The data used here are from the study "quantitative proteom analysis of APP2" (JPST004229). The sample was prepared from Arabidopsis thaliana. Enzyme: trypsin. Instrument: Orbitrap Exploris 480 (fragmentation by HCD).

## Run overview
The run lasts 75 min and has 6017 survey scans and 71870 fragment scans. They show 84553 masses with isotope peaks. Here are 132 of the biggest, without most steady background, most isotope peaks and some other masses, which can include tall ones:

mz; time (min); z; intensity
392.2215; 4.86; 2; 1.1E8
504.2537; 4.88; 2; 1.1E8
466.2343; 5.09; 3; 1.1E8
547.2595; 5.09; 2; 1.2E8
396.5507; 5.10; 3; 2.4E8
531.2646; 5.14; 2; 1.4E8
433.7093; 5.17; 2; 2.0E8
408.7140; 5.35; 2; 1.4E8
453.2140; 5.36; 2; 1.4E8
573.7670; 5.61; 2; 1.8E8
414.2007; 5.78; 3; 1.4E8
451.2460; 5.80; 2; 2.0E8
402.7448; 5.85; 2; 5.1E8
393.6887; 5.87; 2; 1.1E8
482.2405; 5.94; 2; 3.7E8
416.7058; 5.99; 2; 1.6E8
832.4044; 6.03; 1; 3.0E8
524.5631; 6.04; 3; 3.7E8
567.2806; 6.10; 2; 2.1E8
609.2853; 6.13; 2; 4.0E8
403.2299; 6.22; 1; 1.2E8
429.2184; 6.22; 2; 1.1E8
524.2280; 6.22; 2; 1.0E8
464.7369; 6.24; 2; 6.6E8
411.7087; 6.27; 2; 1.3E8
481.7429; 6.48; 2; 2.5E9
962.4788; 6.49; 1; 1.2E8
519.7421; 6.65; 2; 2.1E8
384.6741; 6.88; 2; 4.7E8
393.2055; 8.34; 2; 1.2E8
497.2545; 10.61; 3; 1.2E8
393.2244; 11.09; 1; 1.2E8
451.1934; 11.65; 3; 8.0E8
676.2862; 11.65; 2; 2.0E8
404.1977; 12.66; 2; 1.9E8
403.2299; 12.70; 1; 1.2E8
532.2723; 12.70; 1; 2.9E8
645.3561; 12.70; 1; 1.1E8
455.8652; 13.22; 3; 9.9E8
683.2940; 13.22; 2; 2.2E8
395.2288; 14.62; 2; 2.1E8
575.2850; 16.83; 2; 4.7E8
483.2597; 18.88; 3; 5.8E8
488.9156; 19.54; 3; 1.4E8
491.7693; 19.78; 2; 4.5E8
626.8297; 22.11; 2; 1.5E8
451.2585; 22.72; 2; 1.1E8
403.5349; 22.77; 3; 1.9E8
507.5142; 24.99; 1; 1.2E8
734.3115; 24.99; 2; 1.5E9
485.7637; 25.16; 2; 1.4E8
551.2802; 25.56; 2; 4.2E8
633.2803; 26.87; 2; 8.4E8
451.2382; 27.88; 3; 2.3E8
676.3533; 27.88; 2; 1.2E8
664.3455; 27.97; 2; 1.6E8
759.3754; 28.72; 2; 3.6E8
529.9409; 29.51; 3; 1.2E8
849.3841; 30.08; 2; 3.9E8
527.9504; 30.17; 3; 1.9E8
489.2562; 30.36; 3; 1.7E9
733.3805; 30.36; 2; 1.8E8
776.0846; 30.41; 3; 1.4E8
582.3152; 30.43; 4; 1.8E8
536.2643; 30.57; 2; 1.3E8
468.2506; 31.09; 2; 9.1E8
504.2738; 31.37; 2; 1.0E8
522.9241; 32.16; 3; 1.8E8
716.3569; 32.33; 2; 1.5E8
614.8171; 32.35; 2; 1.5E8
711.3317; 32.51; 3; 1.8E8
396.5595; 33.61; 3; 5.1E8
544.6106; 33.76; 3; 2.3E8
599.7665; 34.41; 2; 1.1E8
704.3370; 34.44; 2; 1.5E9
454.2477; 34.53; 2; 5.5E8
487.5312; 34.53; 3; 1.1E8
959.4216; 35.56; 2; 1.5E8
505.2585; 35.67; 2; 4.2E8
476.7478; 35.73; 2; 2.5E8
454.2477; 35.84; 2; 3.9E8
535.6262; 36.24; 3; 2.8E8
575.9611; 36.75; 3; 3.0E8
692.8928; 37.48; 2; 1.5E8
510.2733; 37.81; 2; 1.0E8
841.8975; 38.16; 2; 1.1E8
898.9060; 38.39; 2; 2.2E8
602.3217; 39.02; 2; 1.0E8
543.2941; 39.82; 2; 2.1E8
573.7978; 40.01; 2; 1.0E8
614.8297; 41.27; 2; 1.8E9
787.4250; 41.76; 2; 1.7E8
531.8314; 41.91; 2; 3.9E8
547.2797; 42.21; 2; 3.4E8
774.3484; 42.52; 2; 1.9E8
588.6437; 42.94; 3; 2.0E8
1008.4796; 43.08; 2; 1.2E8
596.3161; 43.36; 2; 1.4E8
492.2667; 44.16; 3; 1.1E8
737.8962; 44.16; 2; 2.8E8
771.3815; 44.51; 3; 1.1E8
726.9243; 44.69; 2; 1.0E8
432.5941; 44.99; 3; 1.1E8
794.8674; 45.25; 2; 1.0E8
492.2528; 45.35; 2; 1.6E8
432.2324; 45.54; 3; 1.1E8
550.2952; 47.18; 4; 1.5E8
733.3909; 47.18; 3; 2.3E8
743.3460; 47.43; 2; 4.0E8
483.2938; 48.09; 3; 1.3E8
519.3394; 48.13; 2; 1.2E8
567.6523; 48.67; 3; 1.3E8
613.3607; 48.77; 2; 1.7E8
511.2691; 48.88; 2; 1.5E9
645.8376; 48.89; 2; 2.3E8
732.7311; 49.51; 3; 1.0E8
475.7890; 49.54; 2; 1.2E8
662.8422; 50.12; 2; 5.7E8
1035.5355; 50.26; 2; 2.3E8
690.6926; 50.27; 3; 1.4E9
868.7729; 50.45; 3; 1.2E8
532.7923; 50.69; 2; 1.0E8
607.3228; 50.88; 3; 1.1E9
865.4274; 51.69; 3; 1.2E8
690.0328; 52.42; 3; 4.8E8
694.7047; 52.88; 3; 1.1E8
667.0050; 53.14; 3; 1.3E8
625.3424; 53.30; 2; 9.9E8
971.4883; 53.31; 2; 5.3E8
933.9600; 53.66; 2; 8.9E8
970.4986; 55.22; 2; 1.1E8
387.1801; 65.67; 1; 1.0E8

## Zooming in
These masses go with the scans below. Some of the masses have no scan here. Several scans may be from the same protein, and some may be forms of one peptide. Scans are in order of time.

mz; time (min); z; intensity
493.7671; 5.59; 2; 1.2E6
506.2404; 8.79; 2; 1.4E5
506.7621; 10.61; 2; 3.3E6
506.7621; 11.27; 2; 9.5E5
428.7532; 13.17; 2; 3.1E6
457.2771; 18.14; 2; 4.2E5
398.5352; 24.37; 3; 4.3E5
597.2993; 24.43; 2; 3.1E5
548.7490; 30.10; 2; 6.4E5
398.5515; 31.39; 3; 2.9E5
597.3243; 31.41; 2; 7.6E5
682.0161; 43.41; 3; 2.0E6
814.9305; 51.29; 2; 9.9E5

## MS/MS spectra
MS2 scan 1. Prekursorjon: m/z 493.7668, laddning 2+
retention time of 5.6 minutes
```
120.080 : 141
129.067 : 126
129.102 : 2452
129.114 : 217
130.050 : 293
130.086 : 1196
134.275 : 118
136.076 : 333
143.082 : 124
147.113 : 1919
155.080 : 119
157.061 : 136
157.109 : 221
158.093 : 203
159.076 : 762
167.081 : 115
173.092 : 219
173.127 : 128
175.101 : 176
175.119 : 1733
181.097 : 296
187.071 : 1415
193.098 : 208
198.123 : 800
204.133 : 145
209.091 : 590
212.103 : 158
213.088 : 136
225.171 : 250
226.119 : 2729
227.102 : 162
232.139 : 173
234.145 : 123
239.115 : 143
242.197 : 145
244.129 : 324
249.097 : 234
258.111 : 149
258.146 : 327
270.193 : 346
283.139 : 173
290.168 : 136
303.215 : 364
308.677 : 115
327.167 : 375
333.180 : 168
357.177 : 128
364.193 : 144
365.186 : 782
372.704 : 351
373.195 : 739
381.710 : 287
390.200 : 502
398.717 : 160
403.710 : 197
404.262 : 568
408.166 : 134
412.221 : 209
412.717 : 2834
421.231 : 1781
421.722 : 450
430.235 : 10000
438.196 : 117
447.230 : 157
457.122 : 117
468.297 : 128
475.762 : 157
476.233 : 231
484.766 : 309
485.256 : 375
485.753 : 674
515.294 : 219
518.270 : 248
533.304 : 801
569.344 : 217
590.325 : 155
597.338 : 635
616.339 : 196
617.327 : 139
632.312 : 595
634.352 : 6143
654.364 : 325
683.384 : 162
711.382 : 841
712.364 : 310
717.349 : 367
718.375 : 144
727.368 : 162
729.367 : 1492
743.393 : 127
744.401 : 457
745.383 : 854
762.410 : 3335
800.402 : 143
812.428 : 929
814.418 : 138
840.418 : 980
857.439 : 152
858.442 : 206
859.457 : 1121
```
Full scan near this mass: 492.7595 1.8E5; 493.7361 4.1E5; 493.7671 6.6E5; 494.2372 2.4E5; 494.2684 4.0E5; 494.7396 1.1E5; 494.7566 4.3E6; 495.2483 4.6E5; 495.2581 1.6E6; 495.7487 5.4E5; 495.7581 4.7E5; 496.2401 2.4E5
Best hit: RIPTEGGEK 98%
From: Serine carboxypeptidase-like 25 (SCPL25, Q8L9Y0)
Ions assigned: 129.102 [y1-H2O]; 129.114 [a1]; 130.086 [y1-NH3]; 147.113 [y1]; 242.197 [a2]; 258.146 [y2-H2O]; 270.193 [b2]; 290.168 [b5-H2O^2]; 333.180 [y3]; 390.200 [y4]; 468.297 [b4]; 484.766 [precursor-H2O^2]; 485.256 [precursor-NH3^2]; 569.344 [a5]; 597.338 [b5]; 654.364 [b6]; 683.384 [a7]; 711.382 [b7]; 717.349 [y7]; 812.428 [y8-H2O]; 840.418 [b8]

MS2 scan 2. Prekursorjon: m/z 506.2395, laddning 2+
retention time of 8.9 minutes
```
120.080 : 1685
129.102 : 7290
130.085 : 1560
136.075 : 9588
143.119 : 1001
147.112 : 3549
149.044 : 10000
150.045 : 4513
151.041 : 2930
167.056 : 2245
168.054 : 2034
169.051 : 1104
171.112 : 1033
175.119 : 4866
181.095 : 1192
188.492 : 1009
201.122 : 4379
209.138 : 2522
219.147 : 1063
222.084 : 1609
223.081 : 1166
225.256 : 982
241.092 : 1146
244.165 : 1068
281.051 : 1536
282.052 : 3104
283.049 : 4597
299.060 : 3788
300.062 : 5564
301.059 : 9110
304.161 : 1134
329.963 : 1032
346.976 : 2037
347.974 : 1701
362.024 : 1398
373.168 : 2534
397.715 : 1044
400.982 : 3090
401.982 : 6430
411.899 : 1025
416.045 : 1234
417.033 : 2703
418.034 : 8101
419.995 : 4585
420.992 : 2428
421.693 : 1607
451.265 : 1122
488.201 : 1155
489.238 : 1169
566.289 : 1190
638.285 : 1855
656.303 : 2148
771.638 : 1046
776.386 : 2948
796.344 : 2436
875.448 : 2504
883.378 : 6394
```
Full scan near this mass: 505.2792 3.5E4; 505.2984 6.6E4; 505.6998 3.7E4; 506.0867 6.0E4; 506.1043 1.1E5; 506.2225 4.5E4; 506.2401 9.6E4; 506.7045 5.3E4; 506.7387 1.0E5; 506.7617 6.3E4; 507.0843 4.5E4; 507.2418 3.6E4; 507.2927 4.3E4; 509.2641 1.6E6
Best hit: KSDDDLYR 98%
From: Root phototropism protein 2 (RPT2, Q682S0)
Ions assigned: 136.075 [immonium Y]; 175.119 [y1]; 451.265 [y3]; 566.289 [y4]; 796.344 [y6]; 883.378 [y7]

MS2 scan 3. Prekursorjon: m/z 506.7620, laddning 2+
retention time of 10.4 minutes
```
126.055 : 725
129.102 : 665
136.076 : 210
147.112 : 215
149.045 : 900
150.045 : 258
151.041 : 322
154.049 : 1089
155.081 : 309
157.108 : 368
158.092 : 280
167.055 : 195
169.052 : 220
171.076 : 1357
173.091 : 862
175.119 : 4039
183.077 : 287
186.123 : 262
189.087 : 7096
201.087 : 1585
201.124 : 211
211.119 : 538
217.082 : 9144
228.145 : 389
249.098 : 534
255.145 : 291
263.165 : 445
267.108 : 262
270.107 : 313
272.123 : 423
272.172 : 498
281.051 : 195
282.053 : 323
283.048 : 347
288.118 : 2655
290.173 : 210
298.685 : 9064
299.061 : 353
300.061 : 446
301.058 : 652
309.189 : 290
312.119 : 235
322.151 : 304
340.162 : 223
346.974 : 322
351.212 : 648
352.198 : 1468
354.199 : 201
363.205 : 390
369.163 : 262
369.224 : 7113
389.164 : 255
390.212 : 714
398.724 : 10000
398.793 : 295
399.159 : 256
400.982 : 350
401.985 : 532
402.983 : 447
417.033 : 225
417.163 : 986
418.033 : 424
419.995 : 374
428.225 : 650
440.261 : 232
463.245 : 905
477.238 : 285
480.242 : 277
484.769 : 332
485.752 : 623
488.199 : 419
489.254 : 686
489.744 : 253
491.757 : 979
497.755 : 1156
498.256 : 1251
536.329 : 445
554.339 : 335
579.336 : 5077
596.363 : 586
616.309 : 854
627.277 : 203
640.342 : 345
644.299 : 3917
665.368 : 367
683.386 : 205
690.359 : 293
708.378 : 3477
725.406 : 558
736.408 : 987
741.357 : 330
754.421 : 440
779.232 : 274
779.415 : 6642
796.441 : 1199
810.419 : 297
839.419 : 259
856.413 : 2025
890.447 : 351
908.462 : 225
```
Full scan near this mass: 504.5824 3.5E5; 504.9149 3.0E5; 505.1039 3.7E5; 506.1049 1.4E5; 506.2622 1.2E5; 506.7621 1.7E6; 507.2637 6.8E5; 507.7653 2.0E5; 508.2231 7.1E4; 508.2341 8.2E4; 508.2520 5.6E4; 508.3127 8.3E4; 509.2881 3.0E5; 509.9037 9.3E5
Best hit: unassigned

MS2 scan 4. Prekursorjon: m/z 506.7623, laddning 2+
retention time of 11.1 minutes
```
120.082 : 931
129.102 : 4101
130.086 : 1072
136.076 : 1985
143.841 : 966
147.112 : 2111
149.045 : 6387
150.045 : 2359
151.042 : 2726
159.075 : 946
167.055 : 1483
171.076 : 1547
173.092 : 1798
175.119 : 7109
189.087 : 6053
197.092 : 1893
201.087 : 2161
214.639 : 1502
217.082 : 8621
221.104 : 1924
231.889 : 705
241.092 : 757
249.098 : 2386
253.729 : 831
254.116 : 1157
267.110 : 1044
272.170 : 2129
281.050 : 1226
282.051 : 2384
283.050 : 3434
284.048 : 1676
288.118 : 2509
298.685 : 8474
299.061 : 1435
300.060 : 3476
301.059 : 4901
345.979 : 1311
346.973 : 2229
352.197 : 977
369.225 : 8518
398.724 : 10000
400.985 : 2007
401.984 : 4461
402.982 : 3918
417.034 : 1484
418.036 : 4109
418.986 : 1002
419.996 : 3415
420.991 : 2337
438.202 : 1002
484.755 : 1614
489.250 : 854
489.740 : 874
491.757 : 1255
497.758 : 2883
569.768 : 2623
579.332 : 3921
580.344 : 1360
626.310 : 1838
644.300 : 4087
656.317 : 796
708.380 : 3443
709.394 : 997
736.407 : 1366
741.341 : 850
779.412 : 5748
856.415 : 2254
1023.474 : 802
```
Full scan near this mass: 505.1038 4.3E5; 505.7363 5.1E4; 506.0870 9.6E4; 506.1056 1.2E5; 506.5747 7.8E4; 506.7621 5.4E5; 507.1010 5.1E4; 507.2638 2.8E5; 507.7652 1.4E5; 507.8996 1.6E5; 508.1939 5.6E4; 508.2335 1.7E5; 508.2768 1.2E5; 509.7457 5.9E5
Best hit: RTDSSPPPR 95%
From: DNL-type domain-containing protein (C24_LOCUS23336, A0A5S9Y7K2)
Ions assigned: 175.119 [y1]; 272.170 [y2]; 352.197 [y3-NH3]; 369.225 [y3]; 497.758 [precursor-H2O^2]; 644.300 [b6]; 741.341 [b7]; 856.415 [y8]

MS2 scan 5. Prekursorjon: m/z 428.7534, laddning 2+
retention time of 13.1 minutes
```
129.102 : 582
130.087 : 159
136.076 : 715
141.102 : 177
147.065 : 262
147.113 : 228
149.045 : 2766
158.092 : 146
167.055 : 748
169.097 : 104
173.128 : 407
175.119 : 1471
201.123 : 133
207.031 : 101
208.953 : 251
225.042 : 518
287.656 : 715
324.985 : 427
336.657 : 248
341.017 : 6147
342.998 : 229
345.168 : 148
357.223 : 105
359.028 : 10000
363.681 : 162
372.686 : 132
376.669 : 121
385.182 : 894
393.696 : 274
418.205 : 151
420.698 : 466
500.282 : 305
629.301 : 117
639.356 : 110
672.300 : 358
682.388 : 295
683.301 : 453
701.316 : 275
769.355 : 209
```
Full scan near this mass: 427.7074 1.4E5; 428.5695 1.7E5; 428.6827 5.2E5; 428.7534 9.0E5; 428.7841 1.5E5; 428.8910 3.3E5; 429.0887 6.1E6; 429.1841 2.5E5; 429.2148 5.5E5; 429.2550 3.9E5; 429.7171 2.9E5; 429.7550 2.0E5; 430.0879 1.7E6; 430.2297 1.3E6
Best hit: SIRPLDR 65%
From: Pyruvate dehydrogenase E1 component subunit beta-1, mitochondrial (PDH2, Q38799), if the peptide is right
Ions assigned: 158.092 [y1-NH3]; 173.128 [a2]; 175.119 [y1]; 201.123 [b2]; 357.223 [b3]; 500.282 [y4]; 639.356 [y5-NH3]; 682.388 [b6]

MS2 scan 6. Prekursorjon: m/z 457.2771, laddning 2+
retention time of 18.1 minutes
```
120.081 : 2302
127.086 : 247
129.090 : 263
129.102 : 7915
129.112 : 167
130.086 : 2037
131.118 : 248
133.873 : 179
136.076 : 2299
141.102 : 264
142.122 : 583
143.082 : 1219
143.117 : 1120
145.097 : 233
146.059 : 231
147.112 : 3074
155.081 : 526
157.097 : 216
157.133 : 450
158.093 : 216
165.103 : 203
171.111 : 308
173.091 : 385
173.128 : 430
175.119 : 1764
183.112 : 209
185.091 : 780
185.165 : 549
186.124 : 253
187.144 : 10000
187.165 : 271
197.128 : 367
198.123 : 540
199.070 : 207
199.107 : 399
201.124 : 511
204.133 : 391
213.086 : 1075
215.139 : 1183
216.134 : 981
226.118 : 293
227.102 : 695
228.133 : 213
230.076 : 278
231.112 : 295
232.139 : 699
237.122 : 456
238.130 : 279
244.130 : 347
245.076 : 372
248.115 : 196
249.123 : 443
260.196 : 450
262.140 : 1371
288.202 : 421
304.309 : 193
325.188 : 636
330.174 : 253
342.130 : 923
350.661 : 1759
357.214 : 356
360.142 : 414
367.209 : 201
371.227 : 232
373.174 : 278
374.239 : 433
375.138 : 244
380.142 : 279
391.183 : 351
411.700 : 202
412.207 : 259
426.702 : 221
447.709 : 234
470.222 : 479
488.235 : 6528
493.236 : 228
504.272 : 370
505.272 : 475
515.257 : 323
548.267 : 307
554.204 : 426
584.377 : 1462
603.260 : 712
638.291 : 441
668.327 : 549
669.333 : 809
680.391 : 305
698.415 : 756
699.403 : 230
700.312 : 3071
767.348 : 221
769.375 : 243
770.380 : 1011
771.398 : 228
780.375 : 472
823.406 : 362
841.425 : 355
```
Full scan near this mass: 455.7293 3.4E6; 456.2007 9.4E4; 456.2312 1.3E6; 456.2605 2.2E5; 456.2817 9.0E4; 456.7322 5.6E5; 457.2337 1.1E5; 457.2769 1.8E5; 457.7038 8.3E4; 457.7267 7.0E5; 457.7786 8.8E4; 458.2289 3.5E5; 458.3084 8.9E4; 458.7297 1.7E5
Best hit: SKNPLNLK 90%
From: Serine carboxypeptidase-like 25 (SCPL25, Q8L9Y0)
Ions assigned: 129.102 [y1-H2O]; 130.086 [y1-NH3]; 147.112 [y1]; 198.123 [b2-H2O]; 199.107 [b2-NH3]; 216.134 [b2]; 260.196 [y2]; 330.174 [b3]; 357.214 [y3-NH3]; 374.239 [y3]; 584.377 [y5]; 698.415 [y6]

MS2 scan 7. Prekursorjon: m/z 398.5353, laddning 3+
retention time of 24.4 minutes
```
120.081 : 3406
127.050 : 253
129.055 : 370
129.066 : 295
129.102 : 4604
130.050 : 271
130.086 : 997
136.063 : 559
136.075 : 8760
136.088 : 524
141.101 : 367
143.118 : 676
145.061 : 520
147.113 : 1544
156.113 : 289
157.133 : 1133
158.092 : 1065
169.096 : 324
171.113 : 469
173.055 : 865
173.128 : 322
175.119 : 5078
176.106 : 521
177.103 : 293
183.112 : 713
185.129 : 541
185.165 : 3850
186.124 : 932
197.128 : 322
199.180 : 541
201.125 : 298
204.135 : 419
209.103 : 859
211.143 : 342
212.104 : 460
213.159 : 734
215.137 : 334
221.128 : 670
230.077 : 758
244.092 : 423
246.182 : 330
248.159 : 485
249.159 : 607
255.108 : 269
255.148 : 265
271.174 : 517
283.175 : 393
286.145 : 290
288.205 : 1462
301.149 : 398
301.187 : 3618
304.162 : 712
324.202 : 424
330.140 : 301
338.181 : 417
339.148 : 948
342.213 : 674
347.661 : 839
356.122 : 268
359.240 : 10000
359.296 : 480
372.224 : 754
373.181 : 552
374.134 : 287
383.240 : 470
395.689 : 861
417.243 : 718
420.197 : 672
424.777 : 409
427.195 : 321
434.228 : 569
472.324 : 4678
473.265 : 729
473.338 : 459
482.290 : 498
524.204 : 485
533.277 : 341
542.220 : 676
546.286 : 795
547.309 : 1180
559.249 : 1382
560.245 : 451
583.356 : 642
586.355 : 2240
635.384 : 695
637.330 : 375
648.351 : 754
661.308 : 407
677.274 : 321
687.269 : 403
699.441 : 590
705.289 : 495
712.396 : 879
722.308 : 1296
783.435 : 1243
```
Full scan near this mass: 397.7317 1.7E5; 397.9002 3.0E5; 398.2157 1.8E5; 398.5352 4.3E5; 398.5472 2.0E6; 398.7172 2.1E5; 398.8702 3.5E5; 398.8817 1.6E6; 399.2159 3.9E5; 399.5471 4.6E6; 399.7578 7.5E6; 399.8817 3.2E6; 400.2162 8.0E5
Best hit: AHPNLDEIER 90%
From: Root phototropism protein 2 (RPT2, Q682S0)
Ions assigned: 158.092 [y1-NH3]; 175.119 [y1]; 209.103 [b2]; 304.162 [y2]; 417.243 [y3]; 420.197 [b4]; 533.277 [b5]; 546.286 [y4]; 661.308 [y5]

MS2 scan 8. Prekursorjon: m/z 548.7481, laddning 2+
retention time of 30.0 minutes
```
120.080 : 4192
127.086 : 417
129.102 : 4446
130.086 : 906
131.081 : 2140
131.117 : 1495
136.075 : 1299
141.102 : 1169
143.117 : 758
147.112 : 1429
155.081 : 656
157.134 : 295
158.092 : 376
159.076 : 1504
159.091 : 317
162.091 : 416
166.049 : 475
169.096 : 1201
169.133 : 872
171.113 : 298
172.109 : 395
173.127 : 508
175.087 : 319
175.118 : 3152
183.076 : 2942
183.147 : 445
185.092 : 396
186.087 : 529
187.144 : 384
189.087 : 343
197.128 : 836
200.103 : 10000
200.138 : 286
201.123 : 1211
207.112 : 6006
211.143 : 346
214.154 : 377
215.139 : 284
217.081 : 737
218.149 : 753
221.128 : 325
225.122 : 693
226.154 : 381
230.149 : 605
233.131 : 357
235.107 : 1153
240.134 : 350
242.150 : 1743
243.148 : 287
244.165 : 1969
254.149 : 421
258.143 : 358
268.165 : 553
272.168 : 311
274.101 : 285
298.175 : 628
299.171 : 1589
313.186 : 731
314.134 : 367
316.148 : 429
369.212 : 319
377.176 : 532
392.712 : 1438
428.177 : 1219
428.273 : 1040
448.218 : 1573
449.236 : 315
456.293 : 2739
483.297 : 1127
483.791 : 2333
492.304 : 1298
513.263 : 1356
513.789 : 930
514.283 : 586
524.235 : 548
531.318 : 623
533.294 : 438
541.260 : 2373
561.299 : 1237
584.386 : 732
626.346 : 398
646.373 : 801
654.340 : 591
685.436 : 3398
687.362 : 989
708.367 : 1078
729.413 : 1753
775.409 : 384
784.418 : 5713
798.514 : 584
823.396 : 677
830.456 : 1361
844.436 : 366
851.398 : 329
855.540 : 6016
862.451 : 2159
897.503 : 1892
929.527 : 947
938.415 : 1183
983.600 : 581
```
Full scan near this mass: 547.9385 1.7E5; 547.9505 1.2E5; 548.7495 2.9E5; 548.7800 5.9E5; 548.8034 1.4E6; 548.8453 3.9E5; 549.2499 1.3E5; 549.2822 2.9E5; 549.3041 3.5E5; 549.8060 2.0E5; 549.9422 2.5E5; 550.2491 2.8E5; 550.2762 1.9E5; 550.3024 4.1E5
Best hit: SADDFLASDR 90%
From: Pre-mRNA-processing factor 39-1 (PRP39-1, Q93ZR3)
Ions assigned: 120.080 [immonium F]; 131.081 [a2]; 158.092 [y1-NH3]; 159.076 [b2]; 175.118 [y1]; 274.101 [b3]; 377.176 [y3]; 448.218 [y4]; 561.299 [y5]; 708.367 [y6]; 823.396 [y7]; 938.415 [y8]

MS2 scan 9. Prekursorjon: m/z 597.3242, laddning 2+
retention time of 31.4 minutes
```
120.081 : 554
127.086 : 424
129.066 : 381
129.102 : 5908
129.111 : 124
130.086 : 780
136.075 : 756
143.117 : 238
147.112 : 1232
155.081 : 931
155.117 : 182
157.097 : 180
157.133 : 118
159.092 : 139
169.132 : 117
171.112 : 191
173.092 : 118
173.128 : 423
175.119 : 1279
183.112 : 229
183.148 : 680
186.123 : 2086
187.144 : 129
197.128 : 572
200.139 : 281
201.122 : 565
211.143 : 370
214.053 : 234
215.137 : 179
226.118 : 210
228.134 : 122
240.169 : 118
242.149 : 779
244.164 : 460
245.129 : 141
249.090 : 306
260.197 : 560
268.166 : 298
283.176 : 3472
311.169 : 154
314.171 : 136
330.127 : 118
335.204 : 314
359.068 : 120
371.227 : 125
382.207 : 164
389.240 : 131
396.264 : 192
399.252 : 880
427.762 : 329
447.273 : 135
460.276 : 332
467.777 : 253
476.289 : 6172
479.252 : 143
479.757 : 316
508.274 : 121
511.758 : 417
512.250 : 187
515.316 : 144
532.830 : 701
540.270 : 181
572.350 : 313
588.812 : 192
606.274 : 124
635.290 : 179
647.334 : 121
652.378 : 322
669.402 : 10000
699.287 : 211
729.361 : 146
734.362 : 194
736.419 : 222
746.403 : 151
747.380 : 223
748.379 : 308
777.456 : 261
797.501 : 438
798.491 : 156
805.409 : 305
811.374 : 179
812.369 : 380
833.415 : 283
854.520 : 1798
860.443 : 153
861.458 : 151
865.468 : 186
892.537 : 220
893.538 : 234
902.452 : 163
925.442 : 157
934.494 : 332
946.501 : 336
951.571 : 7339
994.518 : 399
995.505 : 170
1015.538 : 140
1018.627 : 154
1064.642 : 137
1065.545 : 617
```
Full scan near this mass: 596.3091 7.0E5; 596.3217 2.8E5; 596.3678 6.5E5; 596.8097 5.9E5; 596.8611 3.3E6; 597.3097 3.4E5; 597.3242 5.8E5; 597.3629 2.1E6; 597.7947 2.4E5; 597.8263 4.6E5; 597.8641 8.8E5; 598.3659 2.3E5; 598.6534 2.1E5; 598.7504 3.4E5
Best hit: KAEEYLAELK 90%
From: Sucrose synthase 1 (SUS1, P49040)
Ions assigned: 129.102 [y1-H2O]; 130.086 [y1-NH3]; 136.075 [immonium Y]; 147.112 [y1]; 183.112 [b2-NH3]; 200.139 [b2]; 260.197 [y2]; 311.169 [b3-H2O]; 371.227 [y3-H2O]; 389.240 [y3]; 460.276 [y4]; 588.812 [precursor-NH3^2]; 736.419 [y6]; 805.409 [b7]; 865.468 [y7]; 994.518 [y8]; 1065.545 [y9]

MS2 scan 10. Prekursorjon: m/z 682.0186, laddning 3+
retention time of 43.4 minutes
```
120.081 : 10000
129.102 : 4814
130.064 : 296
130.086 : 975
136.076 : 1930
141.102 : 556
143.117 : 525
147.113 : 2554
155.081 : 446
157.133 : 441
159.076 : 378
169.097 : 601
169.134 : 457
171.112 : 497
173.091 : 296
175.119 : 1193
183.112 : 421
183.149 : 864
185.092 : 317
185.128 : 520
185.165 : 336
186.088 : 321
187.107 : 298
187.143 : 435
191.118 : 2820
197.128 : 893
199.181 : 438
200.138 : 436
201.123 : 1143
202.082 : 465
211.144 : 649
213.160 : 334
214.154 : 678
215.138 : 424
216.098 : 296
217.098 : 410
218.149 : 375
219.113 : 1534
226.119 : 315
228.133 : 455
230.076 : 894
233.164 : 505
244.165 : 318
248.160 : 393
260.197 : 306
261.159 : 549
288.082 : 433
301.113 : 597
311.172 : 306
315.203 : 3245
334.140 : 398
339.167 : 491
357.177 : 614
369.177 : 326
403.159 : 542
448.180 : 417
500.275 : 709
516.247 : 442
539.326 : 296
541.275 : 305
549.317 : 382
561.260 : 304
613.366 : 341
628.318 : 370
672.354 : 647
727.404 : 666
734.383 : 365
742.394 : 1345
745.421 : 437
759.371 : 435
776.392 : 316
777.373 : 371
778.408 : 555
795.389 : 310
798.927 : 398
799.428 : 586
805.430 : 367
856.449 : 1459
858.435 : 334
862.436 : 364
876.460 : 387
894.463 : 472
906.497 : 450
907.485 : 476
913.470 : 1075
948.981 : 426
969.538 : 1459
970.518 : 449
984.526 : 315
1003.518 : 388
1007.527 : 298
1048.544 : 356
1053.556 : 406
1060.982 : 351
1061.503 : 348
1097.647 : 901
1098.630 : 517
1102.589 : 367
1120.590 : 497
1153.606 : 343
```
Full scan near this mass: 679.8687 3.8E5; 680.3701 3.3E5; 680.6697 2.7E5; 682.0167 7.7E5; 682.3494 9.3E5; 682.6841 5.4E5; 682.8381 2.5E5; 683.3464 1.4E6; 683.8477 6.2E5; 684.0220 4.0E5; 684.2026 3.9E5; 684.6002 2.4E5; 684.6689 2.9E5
Best hit: FADNLGDDVKIENIGQPAK 99%
From: PsbP domain-containing protein 4, chloroplastic (PPD4, O49292)
Ions assigned: 120.081 [immonium F]; 129.102 [y1-H2O]; 130.086 [y1-NH3]; 141.102 [internal-PA-CO]; 143.117 [internal-LG-CO]; 147.113 [y1]; 169.097 [internal-PA]; 171.112 [internal-LG]; 186.088 [internal-GQ]; 191.118 [a2]; 200.138 [y2-H2O]; 201.123 [y2-NH3]; 202.082 [internal-DN-CO]; 218.149 [y2]; 219.113 [b2]; 226.119 [internal-QP]; 228.133 [internal-NL]; 230.076 [internal-DN]; 288.082 [internal-GDD]; 301.113 [internal-ADN]; 315.203 [y3]; 334.140 [b3]; 339.167 [internal-IEN-H2O]; 357.177 [internal-IEN]; 448.180 [b4]; 500.275 [y5]; 549.317 [y10^2]; 561.260 [b5]; 613.366 [y6]; 727.404 [y7]; 742.394 [y14^2]; 798.927 [y15^2]; 799.428 [y15^2 iso1]; 856.449 [y8]; 913.470 [y17^2]; 948.981 [y18^2]; 969.538 [y9]; 1097.647 [y10]

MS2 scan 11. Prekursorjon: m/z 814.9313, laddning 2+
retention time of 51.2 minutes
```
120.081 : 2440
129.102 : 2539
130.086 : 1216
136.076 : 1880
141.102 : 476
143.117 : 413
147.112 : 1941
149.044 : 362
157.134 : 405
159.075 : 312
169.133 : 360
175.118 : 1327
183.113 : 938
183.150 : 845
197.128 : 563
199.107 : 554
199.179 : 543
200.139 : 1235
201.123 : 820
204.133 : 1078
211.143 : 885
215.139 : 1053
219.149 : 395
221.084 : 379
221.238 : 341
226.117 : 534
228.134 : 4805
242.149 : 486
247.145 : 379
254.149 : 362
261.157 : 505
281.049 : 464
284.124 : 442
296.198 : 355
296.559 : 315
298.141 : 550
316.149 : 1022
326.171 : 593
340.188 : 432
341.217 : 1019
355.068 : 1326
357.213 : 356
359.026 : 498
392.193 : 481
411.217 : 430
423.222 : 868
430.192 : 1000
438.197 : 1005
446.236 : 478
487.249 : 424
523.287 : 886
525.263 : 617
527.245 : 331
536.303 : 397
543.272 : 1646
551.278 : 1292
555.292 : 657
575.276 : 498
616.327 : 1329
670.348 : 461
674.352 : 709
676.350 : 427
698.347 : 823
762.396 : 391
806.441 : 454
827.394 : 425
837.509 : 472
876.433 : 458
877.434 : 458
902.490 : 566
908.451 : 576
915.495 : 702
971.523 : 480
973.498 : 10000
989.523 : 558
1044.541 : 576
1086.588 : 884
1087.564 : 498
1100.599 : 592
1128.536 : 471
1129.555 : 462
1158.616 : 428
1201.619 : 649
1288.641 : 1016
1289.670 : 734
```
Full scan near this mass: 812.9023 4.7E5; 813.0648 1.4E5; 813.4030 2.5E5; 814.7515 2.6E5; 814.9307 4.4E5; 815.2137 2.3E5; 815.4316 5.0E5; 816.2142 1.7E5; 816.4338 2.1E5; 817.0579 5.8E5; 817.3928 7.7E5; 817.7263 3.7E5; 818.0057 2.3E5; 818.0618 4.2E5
Best hit: INLSDIPGGPEIFEK 99%
From: Root phototropism protein 2 (RPT2, Q682S0)
Ions assigned: 120.081 [immonium F]; 129.102 [y1-H2O]; 130.086 [y1-NH3]; 147.112 [y1]; 183.113 [internal-LS-H2O]; 183.150 [internal-IP-CO]; 200.139 [a2]; 201.123 [internal-LS]; 211.143 [internal-IP]; 228.134 [b2]; 261.157 [internal-IF]; 284.124 [internal-GPE]; 298.141 [internal-LSD-H2O]; 316.149 [internal-LSD]; 326.171 [internal-DIP]; 340.188 [internal-PEI]; 341.217 [b3]; 411.217 [b4-NH3]; 423.222 [y3]; 430.192 [internal-NLSD]; 438.197 [internal-PGGPE]; 487.249 [y9^2]; 525.263 [b5-H2O]; 536.303 [y4]; 543.272 [b5]; 551.278 [internal-PGGPEI]; 762.396 [y6]; 876.433 [y8]; 877.434 [y8 iso1]; 973.498 [y9]; 1086.588 [y10]; 1201.619 [y11]; 1288.641 [y12]
Probably co-isolated: KADLLFVDSPVGAGYSFVEGNQK (3+), giving 446.236 [y4]; 575.276 [y5]; 902.490 [b8]; 989.523 [b9]

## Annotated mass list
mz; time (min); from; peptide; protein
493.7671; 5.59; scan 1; RIPTEGGEK; SCPL25
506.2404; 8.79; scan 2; KSDDDLYR; RPT2
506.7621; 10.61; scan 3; no label; -
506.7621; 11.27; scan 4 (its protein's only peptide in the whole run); RTDSSPPPR; DNL-type domain-containing protein (A0A5S9Y7K2) (rests on one peptide)
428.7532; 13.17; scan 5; SIRPLDR (uncertain); PDH2, if the peptide is right
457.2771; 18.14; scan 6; SKNPLNLK; SCPL25
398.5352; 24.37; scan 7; AHPNLDEIER; RPT2
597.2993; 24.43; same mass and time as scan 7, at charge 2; AHPNLDEIER; RPT2
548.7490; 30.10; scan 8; SADDFLASDR; PRP39-1
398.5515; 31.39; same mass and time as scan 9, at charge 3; KAEEYLAELK; SUS1
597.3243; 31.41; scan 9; KAEEYLAELK; SUS1
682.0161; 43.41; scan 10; FADNLGDDVKIENIGQPAK; PPD4
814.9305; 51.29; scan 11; INLSDIPGGPEIFEK; RPT2

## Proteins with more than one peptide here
- Scans 1 and 6: 2 peptides of Serine carboxypeptidase-like 25 (SCPL25, Q8L9Y0). These scans cover residues 23-31 and 205-212 of its 473 residues.
- Scans 2, 7 and 11: 3 peptides of Root phototropism protein 2 (RPT2, Q682S0). These scans cover residues 72-86, 404-411 and 419-428 of its 593 residues.